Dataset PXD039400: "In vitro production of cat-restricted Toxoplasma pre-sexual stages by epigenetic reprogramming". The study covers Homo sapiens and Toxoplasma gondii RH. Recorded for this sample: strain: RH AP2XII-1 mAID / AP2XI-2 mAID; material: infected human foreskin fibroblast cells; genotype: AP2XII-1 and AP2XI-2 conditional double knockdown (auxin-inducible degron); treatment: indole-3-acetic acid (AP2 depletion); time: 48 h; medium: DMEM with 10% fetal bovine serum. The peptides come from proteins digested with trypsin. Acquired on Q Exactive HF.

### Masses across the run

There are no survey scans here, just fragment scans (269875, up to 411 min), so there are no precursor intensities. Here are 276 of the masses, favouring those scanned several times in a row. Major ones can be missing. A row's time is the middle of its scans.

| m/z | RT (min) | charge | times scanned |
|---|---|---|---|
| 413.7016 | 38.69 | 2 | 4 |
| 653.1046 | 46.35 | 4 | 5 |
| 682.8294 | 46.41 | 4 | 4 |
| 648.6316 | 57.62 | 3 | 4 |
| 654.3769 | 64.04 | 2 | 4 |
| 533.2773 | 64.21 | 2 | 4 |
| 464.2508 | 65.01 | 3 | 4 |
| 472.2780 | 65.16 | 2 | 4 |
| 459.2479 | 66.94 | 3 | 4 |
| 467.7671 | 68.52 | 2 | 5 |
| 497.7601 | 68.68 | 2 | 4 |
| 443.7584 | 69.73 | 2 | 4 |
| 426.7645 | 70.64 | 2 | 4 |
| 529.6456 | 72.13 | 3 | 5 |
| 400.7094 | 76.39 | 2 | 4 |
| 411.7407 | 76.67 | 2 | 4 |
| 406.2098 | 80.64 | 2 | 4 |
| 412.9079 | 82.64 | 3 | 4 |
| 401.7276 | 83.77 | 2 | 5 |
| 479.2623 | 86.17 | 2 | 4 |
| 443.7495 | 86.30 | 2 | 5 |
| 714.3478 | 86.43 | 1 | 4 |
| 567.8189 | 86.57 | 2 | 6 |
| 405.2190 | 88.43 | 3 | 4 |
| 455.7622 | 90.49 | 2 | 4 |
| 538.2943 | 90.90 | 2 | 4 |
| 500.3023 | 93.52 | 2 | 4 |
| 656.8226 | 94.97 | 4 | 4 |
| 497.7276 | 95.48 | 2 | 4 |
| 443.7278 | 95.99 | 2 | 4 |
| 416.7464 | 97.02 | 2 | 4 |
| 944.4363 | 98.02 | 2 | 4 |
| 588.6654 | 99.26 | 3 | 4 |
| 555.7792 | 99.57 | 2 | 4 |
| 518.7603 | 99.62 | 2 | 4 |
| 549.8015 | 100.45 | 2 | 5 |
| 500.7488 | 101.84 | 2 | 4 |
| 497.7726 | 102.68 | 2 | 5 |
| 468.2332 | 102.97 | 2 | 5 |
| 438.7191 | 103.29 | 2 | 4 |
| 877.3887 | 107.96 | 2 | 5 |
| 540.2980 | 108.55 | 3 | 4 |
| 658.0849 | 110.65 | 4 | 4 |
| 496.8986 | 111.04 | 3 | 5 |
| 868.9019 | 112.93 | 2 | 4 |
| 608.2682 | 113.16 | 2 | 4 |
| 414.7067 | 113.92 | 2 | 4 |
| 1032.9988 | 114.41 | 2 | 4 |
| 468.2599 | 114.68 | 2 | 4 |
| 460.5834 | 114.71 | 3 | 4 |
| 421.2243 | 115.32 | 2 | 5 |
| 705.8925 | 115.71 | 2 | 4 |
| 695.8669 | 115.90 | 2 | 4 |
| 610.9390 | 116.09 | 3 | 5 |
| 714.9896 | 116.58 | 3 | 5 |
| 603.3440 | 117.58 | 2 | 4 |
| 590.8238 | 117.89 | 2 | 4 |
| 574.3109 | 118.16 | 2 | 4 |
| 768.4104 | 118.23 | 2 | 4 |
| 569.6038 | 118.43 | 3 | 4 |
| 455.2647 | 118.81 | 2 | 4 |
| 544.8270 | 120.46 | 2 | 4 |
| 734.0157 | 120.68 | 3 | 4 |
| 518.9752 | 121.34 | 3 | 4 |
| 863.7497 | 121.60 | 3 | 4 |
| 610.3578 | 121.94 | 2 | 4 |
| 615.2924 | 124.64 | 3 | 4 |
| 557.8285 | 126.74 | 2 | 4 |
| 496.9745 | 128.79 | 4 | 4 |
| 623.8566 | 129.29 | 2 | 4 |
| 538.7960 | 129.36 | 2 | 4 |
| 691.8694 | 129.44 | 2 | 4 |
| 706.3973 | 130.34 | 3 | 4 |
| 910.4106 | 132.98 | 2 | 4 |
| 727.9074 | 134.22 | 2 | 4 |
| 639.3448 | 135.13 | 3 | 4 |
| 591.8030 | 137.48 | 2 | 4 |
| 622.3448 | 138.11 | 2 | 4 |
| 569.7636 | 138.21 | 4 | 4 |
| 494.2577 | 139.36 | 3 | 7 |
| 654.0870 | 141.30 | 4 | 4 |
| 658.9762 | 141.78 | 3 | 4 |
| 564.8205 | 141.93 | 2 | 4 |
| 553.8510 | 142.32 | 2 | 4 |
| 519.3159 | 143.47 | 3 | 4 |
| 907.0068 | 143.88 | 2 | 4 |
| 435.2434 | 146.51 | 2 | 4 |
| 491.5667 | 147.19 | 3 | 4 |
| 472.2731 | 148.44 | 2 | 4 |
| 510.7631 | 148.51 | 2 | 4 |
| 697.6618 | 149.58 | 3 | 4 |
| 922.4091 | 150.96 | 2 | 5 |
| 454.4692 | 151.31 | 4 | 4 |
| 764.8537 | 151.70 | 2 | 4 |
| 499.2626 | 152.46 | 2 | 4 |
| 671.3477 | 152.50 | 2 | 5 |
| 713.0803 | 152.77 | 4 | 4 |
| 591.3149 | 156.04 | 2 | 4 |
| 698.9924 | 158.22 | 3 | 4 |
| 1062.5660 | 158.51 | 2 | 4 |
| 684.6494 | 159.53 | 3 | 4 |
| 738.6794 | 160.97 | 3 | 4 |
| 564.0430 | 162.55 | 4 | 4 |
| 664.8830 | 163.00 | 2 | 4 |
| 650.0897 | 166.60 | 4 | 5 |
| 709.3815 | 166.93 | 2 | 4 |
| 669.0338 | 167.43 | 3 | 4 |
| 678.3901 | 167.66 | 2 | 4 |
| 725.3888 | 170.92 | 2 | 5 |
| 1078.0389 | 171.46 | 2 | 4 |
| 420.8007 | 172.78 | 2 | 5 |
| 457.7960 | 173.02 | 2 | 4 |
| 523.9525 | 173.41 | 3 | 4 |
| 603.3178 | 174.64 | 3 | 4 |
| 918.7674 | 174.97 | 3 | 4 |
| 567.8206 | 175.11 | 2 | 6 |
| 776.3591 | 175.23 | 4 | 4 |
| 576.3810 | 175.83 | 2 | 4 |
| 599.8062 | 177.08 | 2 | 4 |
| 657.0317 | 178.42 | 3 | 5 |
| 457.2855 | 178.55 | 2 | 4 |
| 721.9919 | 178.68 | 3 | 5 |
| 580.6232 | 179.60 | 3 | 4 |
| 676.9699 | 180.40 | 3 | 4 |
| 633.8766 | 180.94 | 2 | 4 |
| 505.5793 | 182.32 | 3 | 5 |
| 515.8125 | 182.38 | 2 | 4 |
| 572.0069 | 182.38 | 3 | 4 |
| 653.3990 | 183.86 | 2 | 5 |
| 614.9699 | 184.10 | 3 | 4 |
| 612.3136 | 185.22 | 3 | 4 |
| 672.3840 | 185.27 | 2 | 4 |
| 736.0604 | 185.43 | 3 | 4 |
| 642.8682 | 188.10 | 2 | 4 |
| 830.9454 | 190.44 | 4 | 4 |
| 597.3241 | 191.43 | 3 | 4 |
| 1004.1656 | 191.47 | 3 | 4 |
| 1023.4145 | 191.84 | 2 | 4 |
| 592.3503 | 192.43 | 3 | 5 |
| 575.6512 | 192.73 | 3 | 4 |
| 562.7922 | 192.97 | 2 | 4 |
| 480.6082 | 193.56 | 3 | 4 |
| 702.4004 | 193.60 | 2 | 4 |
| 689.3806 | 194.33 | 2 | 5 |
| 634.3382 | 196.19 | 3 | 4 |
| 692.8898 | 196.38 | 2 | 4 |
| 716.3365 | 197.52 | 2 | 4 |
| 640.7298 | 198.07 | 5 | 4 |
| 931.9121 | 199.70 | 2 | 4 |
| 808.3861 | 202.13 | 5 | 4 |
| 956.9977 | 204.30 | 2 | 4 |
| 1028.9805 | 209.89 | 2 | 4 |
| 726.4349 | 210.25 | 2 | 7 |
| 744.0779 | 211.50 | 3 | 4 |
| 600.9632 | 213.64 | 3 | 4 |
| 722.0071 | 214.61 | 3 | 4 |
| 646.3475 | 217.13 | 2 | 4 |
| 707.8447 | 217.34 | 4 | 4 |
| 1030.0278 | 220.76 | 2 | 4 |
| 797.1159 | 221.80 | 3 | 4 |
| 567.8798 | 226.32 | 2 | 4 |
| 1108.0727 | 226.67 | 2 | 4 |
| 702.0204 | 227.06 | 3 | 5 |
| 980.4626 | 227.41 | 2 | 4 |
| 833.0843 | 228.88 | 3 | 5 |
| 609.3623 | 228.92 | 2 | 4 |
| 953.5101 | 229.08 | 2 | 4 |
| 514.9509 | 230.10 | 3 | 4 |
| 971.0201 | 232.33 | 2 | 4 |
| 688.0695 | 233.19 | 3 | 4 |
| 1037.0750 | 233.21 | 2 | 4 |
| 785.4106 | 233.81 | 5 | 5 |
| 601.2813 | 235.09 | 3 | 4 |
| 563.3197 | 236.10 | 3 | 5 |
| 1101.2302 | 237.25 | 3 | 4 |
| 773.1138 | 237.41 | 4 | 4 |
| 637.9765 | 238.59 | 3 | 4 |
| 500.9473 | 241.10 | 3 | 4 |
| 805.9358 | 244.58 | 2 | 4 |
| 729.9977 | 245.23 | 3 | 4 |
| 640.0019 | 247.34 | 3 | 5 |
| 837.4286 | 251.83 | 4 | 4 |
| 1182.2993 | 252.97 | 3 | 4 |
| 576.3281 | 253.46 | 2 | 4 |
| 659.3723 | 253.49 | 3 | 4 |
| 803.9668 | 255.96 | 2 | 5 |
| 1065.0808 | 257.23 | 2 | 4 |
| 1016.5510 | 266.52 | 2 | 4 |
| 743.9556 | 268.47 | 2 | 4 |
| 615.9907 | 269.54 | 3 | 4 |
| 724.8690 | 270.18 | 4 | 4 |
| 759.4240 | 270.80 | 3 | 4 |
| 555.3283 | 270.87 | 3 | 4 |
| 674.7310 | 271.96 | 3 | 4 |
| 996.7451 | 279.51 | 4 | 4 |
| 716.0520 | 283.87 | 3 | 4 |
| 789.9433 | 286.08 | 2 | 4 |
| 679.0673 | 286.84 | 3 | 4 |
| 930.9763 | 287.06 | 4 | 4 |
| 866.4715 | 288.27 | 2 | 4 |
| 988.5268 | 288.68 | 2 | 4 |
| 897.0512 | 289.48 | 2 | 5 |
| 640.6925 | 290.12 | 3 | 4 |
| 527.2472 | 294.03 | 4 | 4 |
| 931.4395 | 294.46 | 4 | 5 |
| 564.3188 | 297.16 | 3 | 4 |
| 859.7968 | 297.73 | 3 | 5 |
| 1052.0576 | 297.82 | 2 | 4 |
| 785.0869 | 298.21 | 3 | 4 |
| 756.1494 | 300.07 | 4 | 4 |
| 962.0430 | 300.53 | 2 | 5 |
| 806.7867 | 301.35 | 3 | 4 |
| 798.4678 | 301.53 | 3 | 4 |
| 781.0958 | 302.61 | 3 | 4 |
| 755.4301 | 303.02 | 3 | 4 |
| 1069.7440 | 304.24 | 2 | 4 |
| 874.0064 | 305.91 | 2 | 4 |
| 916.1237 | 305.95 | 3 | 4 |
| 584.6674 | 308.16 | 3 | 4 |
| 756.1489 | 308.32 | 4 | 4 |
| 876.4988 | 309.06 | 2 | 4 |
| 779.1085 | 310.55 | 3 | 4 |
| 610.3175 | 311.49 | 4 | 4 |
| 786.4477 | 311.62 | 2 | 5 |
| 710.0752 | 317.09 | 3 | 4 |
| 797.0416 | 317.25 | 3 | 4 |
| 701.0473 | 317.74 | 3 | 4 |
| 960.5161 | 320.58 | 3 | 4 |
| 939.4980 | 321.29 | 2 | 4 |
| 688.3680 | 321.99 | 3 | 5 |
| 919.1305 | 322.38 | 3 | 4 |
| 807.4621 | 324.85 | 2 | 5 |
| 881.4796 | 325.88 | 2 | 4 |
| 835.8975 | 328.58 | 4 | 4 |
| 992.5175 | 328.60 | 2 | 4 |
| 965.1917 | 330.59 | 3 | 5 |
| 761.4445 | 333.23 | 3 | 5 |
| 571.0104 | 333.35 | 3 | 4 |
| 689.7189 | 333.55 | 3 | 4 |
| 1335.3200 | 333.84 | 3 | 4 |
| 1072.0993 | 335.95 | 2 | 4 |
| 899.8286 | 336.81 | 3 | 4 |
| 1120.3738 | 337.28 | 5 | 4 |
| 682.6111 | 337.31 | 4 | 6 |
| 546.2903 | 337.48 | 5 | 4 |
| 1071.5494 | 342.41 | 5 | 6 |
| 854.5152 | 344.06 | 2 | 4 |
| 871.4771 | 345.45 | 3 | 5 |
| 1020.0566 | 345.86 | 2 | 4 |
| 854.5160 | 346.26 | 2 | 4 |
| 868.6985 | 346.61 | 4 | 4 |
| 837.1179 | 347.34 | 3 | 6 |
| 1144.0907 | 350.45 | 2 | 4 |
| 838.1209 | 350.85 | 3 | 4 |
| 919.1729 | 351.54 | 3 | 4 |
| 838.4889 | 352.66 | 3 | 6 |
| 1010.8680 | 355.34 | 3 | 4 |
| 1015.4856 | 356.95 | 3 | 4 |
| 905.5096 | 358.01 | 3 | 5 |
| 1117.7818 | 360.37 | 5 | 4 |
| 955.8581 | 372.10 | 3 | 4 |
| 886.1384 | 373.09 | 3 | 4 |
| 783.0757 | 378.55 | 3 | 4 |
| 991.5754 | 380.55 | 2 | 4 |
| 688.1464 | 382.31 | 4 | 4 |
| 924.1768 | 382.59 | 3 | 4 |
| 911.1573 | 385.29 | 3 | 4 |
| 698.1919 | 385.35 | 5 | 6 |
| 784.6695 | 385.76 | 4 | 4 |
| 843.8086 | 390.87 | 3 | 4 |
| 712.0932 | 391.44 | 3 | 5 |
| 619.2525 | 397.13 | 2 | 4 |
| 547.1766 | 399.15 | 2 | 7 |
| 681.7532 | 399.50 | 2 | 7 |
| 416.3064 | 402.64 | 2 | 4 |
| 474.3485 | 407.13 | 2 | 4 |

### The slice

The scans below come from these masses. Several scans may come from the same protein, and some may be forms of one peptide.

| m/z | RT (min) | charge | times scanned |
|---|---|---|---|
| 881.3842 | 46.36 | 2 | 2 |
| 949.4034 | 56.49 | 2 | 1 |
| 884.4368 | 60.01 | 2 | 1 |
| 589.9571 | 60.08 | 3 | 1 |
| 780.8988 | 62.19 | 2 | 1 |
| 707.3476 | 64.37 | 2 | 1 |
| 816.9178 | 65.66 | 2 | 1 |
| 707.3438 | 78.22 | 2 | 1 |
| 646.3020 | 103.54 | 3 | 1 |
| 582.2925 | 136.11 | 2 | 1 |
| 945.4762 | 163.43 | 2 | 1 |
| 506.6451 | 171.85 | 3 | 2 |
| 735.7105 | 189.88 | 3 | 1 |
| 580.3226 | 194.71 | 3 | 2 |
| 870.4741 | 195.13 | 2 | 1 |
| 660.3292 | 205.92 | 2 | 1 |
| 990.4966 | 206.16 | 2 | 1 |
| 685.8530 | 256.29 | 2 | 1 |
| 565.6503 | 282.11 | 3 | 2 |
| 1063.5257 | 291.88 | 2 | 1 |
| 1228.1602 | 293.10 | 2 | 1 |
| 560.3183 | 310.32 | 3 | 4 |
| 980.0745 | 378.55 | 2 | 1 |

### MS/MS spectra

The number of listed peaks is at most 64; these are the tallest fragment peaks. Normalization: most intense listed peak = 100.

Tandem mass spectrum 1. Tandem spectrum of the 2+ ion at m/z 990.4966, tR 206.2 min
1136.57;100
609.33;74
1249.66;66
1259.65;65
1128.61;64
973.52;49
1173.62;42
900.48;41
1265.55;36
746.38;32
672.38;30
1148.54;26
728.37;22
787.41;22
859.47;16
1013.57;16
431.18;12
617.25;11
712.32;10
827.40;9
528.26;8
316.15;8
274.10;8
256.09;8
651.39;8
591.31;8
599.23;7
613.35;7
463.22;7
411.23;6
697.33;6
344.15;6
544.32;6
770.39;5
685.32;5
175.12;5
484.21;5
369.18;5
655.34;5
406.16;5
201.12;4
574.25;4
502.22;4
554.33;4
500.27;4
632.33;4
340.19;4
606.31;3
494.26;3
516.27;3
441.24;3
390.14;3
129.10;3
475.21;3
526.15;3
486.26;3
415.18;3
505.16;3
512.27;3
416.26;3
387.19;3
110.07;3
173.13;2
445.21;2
Peak identities:
imm(H) 110.07
y1-H2O+ 129.10
SL-CO internal 173.13
SL internal 201.12
b3-H2O+ 256.09
b3+ 274.10
SLD internal 316.15
LDD internal 344.15
b4-H2O+ 369.18
b4+ 387.19
y3+ 411.23
SLDD internal 431.18
PTYT internal 463.22
b5-H2O+ 484.21
y4-H2O+ 494.26
b5+ 502.22
y4+ 512.27
YNLH internal 528.26
y5-H2O+ 591.31
b6-H2O+ 599.23
y5+ 609.33
b6+ 617.25
y6-H2O+ 728.37
y6+ 746.38
y7+ 859.47
y9+ 1136.57
y10+ 1249.66
Peptide: DASLDDIIYNLHPTYTK via the M+1 peak
ID confidence: secure

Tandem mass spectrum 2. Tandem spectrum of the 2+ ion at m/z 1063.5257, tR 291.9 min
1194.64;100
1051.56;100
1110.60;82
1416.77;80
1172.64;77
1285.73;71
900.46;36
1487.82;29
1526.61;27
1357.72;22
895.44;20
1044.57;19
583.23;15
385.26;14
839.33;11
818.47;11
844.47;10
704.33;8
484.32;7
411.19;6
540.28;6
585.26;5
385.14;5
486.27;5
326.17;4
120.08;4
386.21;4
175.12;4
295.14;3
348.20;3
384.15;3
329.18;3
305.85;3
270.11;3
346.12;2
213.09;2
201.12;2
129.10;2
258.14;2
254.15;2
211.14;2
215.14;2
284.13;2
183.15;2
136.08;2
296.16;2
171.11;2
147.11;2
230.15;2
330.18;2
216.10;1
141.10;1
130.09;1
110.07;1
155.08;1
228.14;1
Peak identities:
imm(F) 120.08
y1+ 175.12
IQS internal 329.18
C[+57.0215]NA internal 346.12
y3+ 385.26
y4+ 484.32
y7+ 844.47
y9+ 1044.57
y10+ 1172.64
y11+ 1285.73
y12+ 1416.77
y13+ 1487.82
Peptide: TDFC[+57.0215]NAMIQSLC[+57.0215]TVVPLR via the M+1 peak
ID confidence: secure

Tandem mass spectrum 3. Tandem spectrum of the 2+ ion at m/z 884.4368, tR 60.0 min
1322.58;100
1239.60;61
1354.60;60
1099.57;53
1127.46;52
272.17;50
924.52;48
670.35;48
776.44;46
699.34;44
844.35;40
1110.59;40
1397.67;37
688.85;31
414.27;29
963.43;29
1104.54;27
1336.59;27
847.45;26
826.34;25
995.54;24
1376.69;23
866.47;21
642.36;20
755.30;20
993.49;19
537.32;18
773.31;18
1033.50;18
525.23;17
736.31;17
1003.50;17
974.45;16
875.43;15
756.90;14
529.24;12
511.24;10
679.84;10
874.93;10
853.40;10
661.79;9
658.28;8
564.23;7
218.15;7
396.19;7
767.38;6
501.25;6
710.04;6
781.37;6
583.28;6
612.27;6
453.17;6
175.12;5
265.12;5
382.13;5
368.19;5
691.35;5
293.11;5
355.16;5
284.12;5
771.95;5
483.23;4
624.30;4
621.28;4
Peak identities:
y2+ 218.15
a2+ 265.12
DAP internal 284.12
b2+ 293.11
DAPA internal 355.16
HED internal 382.13
y4+ 414.27
HEDA internal 453.17
a4+ 501.25
b4-H2O+ 511.24
b4+ 529.24
b10++ 564.23
b5+ 658.28
y13-H2O++ 679.84
y13++ 688.85
b6-H2O+ 755.30
b6+ 773.31
b7-H2O+ 826.34
b7+ 844.35
parent-H2O++ 875.43
y9+ 924.52
y10+ 995.54
y11+ 1110.59
b10+ 1127.46
y12+ 1239.60
b12-H2O+ 1336.59
b12+ 1354.60
y13+ 1376.69
Peptide: EYVHEDAPADLNPVAK
ID confidence: secure

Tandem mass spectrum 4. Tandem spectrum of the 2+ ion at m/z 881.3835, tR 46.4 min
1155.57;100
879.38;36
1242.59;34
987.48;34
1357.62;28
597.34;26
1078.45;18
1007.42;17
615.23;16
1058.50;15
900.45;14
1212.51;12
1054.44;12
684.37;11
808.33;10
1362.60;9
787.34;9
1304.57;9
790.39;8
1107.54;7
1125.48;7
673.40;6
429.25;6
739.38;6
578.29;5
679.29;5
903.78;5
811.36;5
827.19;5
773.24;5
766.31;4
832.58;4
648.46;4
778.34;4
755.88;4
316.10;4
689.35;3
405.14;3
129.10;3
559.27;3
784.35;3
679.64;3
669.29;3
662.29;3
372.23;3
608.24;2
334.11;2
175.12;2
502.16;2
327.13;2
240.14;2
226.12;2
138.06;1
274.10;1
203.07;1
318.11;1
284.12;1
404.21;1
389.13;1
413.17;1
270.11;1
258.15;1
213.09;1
Peak identities:
y1-H2O+ 129.10
b2+ 203.07
PQ internal 226.12
y2-NH3+ 258.15
ADS internal 274.10
b3-H2O+ 316.10
MAD internal 318.11
b3+ 334.11
y3+ 372.23
b4+ 405.14
y4+ 429.25
b5-H2O+ 502.16
y12++ 578.29
y6+ 597.34
y7+ 684.37
y9+ 900.45
y10+ 987.48
y11+ 1058.50
y12+ 1155.57
y13+ 1242.59
y14+ 1357.62
Peptide: DSMADSPASSESPAGPQK
ID confidence: secure

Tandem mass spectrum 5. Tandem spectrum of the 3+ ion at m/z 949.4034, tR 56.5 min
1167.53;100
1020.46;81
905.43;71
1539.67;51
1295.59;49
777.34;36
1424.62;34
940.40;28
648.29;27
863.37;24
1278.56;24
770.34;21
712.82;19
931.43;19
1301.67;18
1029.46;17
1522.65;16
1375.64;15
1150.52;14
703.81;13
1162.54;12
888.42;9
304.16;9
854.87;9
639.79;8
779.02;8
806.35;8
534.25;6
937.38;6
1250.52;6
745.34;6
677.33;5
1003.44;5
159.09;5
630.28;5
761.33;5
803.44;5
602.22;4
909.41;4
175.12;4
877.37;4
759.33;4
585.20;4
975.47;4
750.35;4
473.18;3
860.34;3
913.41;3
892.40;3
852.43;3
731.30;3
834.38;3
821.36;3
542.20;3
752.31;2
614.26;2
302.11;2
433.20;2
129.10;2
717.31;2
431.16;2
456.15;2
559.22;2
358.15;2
Peak identities: -
Peptide: unassigned

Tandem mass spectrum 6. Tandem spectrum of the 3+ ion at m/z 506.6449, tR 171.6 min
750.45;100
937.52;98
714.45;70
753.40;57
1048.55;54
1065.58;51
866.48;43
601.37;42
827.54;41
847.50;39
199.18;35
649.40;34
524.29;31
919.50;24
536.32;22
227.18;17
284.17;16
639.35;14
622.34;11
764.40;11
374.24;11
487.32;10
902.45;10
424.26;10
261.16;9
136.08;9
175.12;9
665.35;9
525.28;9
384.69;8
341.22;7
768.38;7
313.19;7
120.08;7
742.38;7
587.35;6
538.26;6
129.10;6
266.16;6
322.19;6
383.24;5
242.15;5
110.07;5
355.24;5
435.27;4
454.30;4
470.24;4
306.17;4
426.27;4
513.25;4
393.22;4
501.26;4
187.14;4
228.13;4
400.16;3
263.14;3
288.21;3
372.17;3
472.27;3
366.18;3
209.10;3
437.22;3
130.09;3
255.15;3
Peak identities:
imm(H) 110.07
y1-H2O+ 129.10
y1-NH3+ 130.09
a2+ 199.18
b2+ 227.18
y2-H2O+ 266.16
y2+ 284.17
IQA internal 313.19
LIQ internal 355.24
y3+ 383.24
y5-NH3+ 622.34
y5+ 639.35
y6+ 753.40
y7+ 866.48
y8+ 937.52
y9-NH3+ 1048.55
y9+ 1065.58
Peptide: LLLIQALNQQVHK
ID confidence: secure

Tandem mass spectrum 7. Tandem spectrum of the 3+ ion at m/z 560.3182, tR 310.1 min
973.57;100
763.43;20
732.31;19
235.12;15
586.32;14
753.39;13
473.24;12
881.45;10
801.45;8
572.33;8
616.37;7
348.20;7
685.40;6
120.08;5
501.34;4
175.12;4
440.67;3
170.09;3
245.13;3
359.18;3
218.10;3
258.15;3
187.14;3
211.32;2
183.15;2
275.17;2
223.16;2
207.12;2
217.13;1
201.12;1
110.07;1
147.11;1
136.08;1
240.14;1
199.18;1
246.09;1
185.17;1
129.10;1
Peak identities:
imm(H) 110.07
imm(F) 120.08
y1-H2O+ 129.10
y1+ 147.11
PH-CO internal 207.12
a2+ 218.10
PH internal 235.12
MI internal 245.13
b2+ 246.09
y2-NH3+ 258.15
y2+ 275.17
IPH internal 348.20
b3+ 359.18
PIFD internal 473.24
y4+ 501.34
PIFDL internal 586.32
y5+ 616.37
y6+ 763.43
y8+ 973.57
Peptide: NMIPHIPIFDLLQK
ID confidence: secure

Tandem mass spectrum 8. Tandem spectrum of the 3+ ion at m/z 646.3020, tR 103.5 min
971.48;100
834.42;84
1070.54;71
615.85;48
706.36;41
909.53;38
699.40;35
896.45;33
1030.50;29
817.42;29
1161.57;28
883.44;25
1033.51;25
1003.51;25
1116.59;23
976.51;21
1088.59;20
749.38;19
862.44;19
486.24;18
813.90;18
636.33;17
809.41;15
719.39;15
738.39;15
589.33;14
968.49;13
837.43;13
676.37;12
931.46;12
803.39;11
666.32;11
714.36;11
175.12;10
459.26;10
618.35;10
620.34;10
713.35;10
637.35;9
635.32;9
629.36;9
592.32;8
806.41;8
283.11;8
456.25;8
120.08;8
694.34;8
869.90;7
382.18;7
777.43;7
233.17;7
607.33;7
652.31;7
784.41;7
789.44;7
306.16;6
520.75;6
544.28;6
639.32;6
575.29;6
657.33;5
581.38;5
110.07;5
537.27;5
Peak identities:
imm(H) 110.07
y1+ 175.12
a2+ 283.11
y2+ 306.16
y8++ 486.24
y10++ 592.32
y5+ 635.32
y6+ 706.36
y13++ 749.38
y14++ 813.90
y7+ 834.42
y8+ 971.48
y9+ 1070.54
Peptide: M[+15.9949]YEANEIVHQATVEMR
ID confidence: secure

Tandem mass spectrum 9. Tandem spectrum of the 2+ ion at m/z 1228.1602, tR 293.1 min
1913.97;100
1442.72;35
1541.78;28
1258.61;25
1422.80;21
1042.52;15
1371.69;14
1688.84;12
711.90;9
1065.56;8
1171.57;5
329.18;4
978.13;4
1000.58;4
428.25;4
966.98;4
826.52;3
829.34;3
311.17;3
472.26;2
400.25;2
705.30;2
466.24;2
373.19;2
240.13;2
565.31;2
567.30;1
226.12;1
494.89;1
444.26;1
Peak identities:
PQ internal 226.12
b3-H2O+ 311.17
b3+ 329.18
a4+ 400.25
b4+ 428.25
y3+ 466.24
y4+ 565.31
y8+ 1042.52
y9+ 1171.57
y10+ 1258.61
y11+ 1371.69
y12+ 1442.72
y13+ 1541.78
y14+ 1688.84
y16+ 1913.97
Peptide: VTQVLPQFVALSESYVQVYQR via the M+1 peak
ID confidence: secure

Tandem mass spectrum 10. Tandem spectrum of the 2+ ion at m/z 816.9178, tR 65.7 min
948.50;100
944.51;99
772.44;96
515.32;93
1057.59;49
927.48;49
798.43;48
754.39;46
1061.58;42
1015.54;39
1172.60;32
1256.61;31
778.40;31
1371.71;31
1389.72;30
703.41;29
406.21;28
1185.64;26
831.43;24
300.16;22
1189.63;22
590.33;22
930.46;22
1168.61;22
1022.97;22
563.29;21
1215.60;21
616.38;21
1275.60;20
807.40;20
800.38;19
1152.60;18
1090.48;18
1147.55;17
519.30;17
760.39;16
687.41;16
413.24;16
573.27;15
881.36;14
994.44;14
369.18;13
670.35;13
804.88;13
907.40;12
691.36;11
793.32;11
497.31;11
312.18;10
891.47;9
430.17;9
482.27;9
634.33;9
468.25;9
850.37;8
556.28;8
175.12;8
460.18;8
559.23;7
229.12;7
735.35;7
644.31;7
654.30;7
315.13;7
Peak identities:
GEQ internal 315.13
b4-H2O+ 430.17
y5-H2O+ 497.31
y5+ 515.32
b5-NH3+ 559.23
y6+ 616.38
y7+ 687.41
y8-H2O+ 798.43
y9-NH3+ 927.48
y9+ 944.51
y10+ 1057.59
y11-NH3+ 1168.61
y11+ 1185.64
y13+ 1371.71
Peptide: FNGEQIQEATPGTLK
ID confidence: secure

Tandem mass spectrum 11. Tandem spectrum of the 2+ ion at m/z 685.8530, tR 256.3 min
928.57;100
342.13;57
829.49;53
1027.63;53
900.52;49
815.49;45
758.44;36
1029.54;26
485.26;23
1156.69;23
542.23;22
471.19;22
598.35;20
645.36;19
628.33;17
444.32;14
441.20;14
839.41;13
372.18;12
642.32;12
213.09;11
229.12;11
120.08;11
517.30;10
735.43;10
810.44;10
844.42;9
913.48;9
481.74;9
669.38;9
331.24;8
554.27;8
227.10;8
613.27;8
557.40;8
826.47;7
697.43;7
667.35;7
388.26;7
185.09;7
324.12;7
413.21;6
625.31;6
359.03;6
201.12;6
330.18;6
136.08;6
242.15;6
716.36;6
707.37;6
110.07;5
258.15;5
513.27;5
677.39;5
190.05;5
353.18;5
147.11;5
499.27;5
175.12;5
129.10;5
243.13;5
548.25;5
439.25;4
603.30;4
Peak identities:
y1-H2O+ 129.10
y1+ 147.11
y2-NH3+ 258.15
y3+ 388.26
b4+ 471.19
y4+ 517.30
b5+ 542.23
b6+ 613.27
y5-NH3+ 628.33
y5+ 645.36
y6+ 758.44
y7+ 829.49
y8+ 900.52
Peptide: C[+39.9949]VVEAALQELQK
ID confidence: favoured

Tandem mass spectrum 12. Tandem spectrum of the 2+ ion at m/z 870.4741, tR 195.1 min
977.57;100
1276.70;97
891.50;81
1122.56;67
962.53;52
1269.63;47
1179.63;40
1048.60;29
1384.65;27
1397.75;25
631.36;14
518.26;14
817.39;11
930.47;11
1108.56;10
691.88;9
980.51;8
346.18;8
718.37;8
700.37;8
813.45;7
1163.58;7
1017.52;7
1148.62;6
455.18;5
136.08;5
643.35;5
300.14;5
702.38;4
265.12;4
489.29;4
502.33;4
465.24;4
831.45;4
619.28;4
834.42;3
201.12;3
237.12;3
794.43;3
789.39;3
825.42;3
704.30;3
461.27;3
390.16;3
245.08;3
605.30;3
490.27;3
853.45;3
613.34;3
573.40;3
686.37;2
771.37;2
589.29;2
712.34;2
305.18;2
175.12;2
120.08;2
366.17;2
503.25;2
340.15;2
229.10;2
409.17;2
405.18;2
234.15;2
Peak identities:
imm(F) 120.08
y2+ 234.15
y3+ 305.18
y5+ 461.27
y12++ 643.35
y13++ 691.88
b9+ 980.51
b10+ 1108.56
y11+ 1148.62
b11+ 1179.63
Peptide: GIVSPHEFLQAVGVASK via the M+1 peak
ID confidence: outside chance
Next best: IPGVSPNIQARFGGGGGR - outside chance
The evidence is split between these peptides.

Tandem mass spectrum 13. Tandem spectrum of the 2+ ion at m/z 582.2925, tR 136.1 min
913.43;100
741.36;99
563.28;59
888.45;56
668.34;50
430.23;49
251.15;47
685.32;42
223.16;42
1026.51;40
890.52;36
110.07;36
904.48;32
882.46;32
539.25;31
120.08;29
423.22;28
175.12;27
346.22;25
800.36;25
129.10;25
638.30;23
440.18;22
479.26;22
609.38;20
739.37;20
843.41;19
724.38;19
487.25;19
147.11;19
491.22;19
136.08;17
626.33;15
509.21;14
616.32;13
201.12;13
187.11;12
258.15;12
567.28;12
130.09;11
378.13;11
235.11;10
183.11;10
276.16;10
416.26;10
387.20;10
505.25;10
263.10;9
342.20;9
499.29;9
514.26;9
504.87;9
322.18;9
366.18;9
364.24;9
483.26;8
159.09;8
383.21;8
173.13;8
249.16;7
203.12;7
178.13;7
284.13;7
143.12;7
Peak identities:
imm(H) 110.07
imm(F) 120.08
y1-H2O+ 129.10
y1-NH3+ 130.09
y1+ 147.11
a2+ 223.16
DF-CO internal 235.11
b2+ 251.15
y2-H2O+ 258.15
DF internal 263.10
y2+ 276.16
LLD internal 342.20
b3-H2O+ 346.22
b3+ 364.24
DFD internal 378.13
y3+ 423.22
b4+ 479.26
LDFD internal 491.22
y8-NH3++ 505.25
b5+ 626.33
y5+ 685.32
b6+ 741.36
y6+ 800.36
y7+ 913.43
y8+ 1026.51
Peptide: HLLDFDFEK
ID confidence: secure

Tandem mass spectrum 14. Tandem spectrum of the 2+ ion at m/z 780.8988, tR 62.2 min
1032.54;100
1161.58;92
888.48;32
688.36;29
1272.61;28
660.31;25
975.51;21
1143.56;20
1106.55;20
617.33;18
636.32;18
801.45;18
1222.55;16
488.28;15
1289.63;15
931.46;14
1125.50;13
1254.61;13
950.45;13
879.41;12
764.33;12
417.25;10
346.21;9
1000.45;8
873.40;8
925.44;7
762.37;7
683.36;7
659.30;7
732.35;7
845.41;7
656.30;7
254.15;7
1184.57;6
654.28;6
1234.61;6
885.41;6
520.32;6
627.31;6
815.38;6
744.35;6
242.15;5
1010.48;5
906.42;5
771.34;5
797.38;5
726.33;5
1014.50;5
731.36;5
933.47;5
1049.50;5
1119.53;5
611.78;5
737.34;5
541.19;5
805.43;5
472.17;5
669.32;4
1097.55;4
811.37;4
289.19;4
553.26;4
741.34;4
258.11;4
Peak identities:
LQ internal 242.15
b3-H2O+ 254.15
QE internal 258.11
y3+ 289.19
y4+ 346.21
y5+ 417.25
y6+ 488.28
y7+ 617.33
y14-H2O++ 636.32
y8+ 688.36
y9+ 801.45
y10+ 888.48
y11+ 975.51
y12+ 1032.54
y13-H2O+ 1143.56
y13+ 1161.58
b14-H2O+ 1254.61
b14+ 1272.61
y14+ 1289.63
Peptide: ASLQEGSSLAEAAGAAK
ID confidence: secure

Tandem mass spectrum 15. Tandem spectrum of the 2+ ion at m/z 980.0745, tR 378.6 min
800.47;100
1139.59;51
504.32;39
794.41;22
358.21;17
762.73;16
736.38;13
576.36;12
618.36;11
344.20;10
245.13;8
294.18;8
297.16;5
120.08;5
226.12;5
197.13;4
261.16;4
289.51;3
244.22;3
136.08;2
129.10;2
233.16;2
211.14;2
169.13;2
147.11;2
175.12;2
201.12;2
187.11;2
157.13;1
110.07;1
Peak identities:
imm(F) 120.08
y1-H2O+ 129.10
y1+ 147.11
a2+ 169.13
b2+ 197.13
LP internal 211.14
PQ internal 226.12
FL-CO internal 233.16
PF internal 245.13
FL internal 261.16
y2+ 294.18
PQA internal 297.16
b3+ 344.20
PFL internal 358.21
y4+ 504.32
y7+ 800.47
Peptide: VPFLFLTLDLPQAPIFK
ID confidence: probable

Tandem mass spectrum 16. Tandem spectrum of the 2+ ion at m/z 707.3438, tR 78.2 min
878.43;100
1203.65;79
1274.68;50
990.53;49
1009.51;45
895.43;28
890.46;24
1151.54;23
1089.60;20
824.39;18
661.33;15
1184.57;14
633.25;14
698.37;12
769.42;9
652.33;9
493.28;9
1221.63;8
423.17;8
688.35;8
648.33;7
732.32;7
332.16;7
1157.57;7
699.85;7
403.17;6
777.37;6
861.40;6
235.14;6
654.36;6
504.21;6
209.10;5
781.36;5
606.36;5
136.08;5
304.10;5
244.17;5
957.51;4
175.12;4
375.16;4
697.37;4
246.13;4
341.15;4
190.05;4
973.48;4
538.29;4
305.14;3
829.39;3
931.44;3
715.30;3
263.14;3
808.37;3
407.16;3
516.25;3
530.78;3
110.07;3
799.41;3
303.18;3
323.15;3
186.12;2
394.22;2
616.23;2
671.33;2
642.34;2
Peak identities:
imm(Y) 136.08
a2+ 235.14
b2+ 263.14
PEN internal 341.15
ENY internal 407.16
b3+ 423.17
PENY internal 504.21
y4+ 538.29
PENYE internal 633.25
y5+ 652.33
PENYEV internal 732.32
y6+ 781.36
y7-NH3+ 861.40
y7+ 878.43
y9+ 1151.54
Peptide: VYC[+57.0215]LPENYEVK
ID confidence: secure

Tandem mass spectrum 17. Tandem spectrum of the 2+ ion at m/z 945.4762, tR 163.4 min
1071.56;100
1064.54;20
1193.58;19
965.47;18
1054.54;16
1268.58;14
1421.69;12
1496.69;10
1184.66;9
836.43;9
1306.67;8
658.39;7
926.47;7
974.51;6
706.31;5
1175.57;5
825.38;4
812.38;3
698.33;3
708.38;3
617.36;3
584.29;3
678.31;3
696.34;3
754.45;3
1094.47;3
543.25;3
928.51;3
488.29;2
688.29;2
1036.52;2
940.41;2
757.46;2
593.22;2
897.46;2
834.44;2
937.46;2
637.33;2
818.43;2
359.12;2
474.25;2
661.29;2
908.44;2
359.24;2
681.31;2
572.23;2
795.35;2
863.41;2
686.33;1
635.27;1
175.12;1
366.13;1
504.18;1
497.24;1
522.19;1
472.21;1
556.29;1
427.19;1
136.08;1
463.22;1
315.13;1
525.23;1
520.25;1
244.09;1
Peak identities:
imm(Y) 136.08
DGA internal 244.09
y4+ 488.29
b6-H2O+ 525.23
b6+ 543.25
PGC[+57.0215]VGL internal 584.29
y6+ 658.39
a7+ 678.31
b7-H2O+ 688.29
b7+ 706.31
y7+ 757.46
y9+ 974.51
y10-NH3+ 1054.54
y10+ 1071.56
y11+ 1184.66
Peptide: ALDGADYIPGC[+57.0215]VGLNNLK
ID confidence: probable
Likely co-fragmented peptide: GYSYDLEVEQAYDLAR (2+, m/z 946.44): y1+ 175.12, y5+ 637.33, y6+ 708.38, y8+ 965.47, y9+ 1064.54, y11+ 1306.67

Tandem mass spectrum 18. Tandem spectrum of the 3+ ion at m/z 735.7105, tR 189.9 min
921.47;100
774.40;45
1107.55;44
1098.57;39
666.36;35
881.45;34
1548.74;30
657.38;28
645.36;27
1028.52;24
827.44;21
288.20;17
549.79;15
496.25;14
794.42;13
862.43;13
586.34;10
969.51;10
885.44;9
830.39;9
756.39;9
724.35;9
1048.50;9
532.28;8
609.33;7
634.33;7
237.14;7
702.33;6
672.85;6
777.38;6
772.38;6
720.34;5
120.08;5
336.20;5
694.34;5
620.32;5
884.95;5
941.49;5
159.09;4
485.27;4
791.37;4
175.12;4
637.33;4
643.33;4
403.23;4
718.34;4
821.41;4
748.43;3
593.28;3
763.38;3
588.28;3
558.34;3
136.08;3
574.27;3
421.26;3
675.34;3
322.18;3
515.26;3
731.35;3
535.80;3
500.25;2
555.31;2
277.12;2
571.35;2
Peak identities:
imm(F) 120.08
imm(W) 159.09
y1+ 175.12
b2+ 237.14
FE internal 277.12
y2+ 288.20
b3+ 336.20
y3+ 403.23
VLHA internal 421.26
b9++ 485.27
y4+ 532.28
b10++ 549.79
b5+ 586.34
y5+ 645.36
b6+ 657.38
y6-H2O+ 756.39
y6+ 774.40
y7+ 921.47
b10+ 1098.57
y8+ 1107.55
y12+ 1548.74
Peptide: VHVLHAPTNEWFEIEDLR
ID confidence: secure

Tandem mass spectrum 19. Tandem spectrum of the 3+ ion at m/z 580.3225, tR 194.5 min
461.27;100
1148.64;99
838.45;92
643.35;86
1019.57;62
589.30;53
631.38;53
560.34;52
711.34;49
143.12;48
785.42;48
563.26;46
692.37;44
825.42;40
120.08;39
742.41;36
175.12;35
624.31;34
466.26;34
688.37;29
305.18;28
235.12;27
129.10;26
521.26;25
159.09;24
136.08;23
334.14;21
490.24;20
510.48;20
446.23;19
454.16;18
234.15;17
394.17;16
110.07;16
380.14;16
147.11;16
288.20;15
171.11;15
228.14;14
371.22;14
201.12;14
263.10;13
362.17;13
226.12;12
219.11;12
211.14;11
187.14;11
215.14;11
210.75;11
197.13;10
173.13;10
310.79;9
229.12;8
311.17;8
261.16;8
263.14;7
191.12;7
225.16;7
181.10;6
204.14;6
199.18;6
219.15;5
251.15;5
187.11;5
Peak identities:
imm(H) 110.07
imm(F) 120.08
y1-H2O+ 129.10
a2+ 143.12
y1+ 147.11
b2+ 171.11
VS internal 187.11
AVG internal 228.14
y2+ 234.15
PH internal 235.12
FL internal 261.16
y3+ 305.18
y8-H2O++ 371.22
y5+ 461.27
y6+ 560.34
PHEFL internal 624.31
y7+ 631.38
y12++ 643.35
y8-NH3+ 742.41
y11+ 1148.64
Peptide: GIVSPHEFLQAVGVASK
ID confidence: secure

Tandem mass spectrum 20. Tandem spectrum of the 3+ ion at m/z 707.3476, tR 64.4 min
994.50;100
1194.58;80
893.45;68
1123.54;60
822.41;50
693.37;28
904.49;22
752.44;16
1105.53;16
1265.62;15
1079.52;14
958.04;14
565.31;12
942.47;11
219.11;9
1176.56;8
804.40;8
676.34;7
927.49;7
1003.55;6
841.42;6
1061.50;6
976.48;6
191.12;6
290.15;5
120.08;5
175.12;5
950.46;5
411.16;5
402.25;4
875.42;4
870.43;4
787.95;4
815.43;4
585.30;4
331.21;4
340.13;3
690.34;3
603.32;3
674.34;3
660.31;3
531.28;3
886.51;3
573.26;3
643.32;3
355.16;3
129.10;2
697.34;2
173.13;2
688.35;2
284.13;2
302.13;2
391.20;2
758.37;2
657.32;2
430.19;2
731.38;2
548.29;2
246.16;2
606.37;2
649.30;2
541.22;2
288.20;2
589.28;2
Peak identities: -
Peptide: not identified
Part of the spectrum fits: FAAETAEQYAGVR (2+, m/z 706.85): y1+ 175.12, b2+ 219.11, b3+ 290.15, y3+ 331.21, y4+ 402.25, y5+ 565.31, y6+ 693.37, y7+ 822.41, y8+ 893.45, y9+ 994.50, y10+ 1123.54, y11+ 1194.58

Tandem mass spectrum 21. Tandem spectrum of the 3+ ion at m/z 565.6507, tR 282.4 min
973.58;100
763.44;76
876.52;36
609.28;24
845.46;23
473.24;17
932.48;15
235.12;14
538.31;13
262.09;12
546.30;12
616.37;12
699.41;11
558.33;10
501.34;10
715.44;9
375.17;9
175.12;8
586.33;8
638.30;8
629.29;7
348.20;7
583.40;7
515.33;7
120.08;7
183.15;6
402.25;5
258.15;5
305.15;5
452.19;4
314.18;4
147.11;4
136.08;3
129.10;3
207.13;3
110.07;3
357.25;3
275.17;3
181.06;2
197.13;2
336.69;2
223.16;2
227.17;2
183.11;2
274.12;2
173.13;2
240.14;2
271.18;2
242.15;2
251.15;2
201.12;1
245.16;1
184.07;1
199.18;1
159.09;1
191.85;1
Compared with scan 7, the neutral mass is about 16.00 Da heavier. Recurring here: scan 7's y1+, y2+, y4+, y5+, y6+ and y8+. Shifted by that mass: scan 7's b2+ to 262.09, b3+ to 375.17.
Peak identities:
imm(H) 110.07
imm(F) 120.08
y1-H2O+ 129.10
y1+ 147.11
LL-CO internal 199.18
PH-CO internal 207.13
HI-CO internal 223.16
LL internal 227.17
PH internal 235.12
LQ internal 242.15
HI internal 251.15
y2-NH3+ 258.15
b2+ 262.09
y2+ 275.17
b5++ 305.15
IPH internal 348.20
b3+ 375.17
PIFD internal 473.24
y4+ 501.34
PIFDL internal 586.33
b5+ 609.28
y5+ 616.37
PIFDLL internal 699.41
y6+ 763.44
y7+ 876.52
y8+ 973.58
Peptide: NM[+15.9949]IPHIPIFDLLQK
ID confidence: secure

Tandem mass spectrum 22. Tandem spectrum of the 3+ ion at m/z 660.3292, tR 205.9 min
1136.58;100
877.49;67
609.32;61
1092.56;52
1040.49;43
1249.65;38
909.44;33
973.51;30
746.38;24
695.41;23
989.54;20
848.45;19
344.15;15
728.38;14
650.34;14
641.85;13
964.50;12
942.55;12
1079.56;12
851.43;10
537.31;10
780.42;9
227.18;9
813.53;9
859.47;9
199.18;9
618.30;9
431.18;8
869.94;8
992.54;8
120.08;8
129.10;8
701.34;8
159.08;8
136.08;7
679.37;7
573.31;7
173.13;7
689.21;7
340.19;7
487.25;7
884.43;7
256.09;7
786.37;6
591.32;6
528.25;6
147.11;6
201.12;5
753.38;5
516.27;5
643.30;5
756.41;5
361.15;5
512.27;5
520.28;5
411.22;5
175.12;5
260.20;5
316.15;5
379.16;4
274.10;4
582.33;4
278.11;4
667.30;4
Peak identities:
y1-H2O+ 129.10
imm(Y) 136.08
y1+ 147.11
a2+ 159.08
b3-H2O+ 256.09
b3+ 274.10
SLD internal 316.15
LDD internal 344.15
y3+ 411.22
y8++ 487.25
y4+ 512.27
y5-H2O+ 591.32
y5+ 609.32
y6-H2O+ 728.38
y6+ 746.38
y7+ 859.47
y8+ 973.51
y9+ 1136.58
y10+ 1249.65
Peptide: DASLDDIIYNLHPTYTK
ID confidence: secure

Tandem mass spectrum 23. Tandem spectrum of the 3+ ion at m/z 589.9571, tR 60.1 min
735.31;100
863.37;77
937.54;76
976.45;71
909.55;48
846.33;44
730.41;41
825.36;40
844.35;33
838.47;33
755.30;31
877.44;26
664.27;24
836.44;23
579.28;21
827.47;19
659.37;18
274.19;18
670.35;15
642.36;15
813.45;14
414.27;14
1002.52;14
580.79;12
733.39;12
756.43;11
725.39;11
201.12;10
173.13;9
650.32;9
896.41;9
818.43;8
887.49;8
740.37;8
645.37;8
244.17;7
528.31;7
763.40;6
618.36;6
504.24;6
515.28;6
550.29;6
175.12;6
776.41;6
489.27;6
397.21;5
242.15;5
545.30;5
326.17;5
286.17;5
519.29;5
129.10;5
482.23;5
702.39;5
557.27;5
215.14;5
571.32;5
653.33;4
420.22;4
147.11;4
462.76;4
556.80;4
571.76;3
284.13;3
Peak identities:
y1-H2O+ 129.10
y1+ 147.11
y2-NH3+ 201.12
y4+ 414.27
y9++ 462.76
y5+ 528.31
b6-H2O+ 755.30
y7+ 756.43
y8+ 827.47
b7+ 844.35
Peptide: EYVHEDAPADLNPVAK
ID confidence: probable
Likely co-fragmented peptide: SLLQAC[+57.0215]DDVR (2+, m/z 588.79): y1+ 175.12, y2+ 274.19, y4+ 504.24, y5+ 664.27, y6+ 735.31, y7+ 863.37, y8+ 976.45

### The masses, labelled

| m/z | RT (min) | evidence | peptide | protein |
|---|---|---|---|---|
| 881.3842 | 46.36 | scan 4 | DSMADSPASSESPAGPQK | Putative ubiquitin specific protease 39 isoform 2 (B6KQU2) |
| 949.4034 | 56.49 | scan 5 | unknown | - |
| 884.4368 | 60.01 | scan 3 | EYVHEDAPADLNPVAK | Putative ubiquitin specific protease 39 isoform 2 (B6KQU2) |
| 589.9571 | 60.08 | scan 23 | EYVHEDAPADLNPVAK | Putative ubiquitin specific protease 39 isoform 2 (B6KQU2) |
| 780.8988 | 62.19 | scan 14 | ASLQEGSSLAEAAGAAK | Putative ubiquitin specific protease 39 isoform 2 (B6KQU2) |
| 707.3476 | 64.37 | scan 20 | unknown | - |
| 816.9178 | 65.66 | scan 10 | FNGEQIQEATPGTLK | Putative ubiquitin specific protease 39 isoform 2 (B6KQU2) |
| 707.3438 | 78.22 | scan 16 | VYC[+57.0215]LPENYEVK | Putative ubiquitin specific protease 39 isoform 2 (B6KQU2) |
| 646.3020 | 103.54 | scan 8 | M[+15.9949]YEANEIVHQATVEMR | Mitochondrial import inner membrane translocase subunit (B9PN09) |
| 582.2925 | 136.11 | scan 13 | HLLDFDFEK | Putative ubiquitin specific protease 39 isoform 2 (B6KQU2) |
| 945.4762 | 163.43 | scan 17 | ALDGADYIPGC[+57.0215]VGLNNLK | Putative ubiquitin specific protease 39 isoform 2 (B6KQU2) |
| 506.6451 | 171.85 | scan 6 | LLLIQALNQQVHK | Mitochondrial import inner membrane translocase subunit (B9PN09) |
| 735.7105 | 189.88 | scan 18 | VHVLHAPTNEWFEIEDLR | Putative ubiquitin specific protease 39 isoform 2 (B6KQU2) |
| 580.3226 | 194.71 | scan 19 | GIVSPHEFLQAVGVASK | Putative ubiquitin specific protease 39 isoform 2 (B6KQU2) |
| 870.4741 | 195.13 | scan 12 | GIVSPHEFLQAVGVASK via the M+1 peak (only a guess) | Putative ubiquitin specific protease 39 isoform 2 (B6KQU2), if the peptide is right |
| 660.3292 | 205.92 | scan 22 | DASLDDIIYNLHPTYTK | Putative ubiquitin specific protease 39 isoform 2 (B6KQU2) |
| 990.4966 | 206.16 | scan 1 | DASLDDIIYNLHPTYTK via the M+1 peak | Putative ubiquitin specific protease 39 isoform 2 (B6KQU2) |
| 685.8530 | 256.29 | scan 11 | C[+39.9949]VVEAALQELQK (uncertain) | Putative ubiquitin specific protease 39 isoform 2 (B6KQU2), if the peptide is right |
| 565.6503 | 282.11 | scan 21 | NM[+15.9949]IPHIPIFDLLQK | Putative ubiquitin specific protease 39 isoform 2 (B6KQU2) |
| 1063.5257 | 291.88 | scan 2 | TDFC[+57.0215]NAMIQSLC[+57.0215]TVVPLR via the M+1 peak | Putative ubiquitin specific protease 39 isoform 2 (B6KQU2) |
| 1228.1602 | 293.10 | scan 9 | VTQVLPQFVALSESYVQVYQR via the M+1 peak | Putative ubiquitin specific protease 39 isoform 2 (B6KQU2) |
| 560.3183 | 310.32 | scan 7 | NMIPHIPIFDLLQK | Putative ubiquitin specific protease 39 isoform 2 (B6KQU2) |
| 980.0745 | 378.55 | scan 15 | VPFLFLTLDLPQAPIFK | Putative ubiquitin specific protease 39 isoform 2 (B6KQU2) |

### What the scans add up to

- Scans 1, 2, 3, 4, 7, 9, 10, 13, 14, 15, 16, 17, 18, 19, 21, 22 and 23: 14 peptides of Putative ubiquitin specific protease 39 isoform 2 (BN1205_013510, B6KQU2, Toxoplasma gondii). These scans cover residues 15-32, 34-50, 84-92, 142-169, 184-201, 203-220, 256-272, 337-353, 359-387, 430-445 and 465-503 of its 571 residues. Scans 11 and 12 may belong here too.
- Scans 6 and 8: 2 peptides of Mitochondrial import inner membrane translocase subunit (TGVEG_227870, B9PN09, Toxoplasma gondii). These scans cover residues 35-47 and 78-93 of its 103 residues.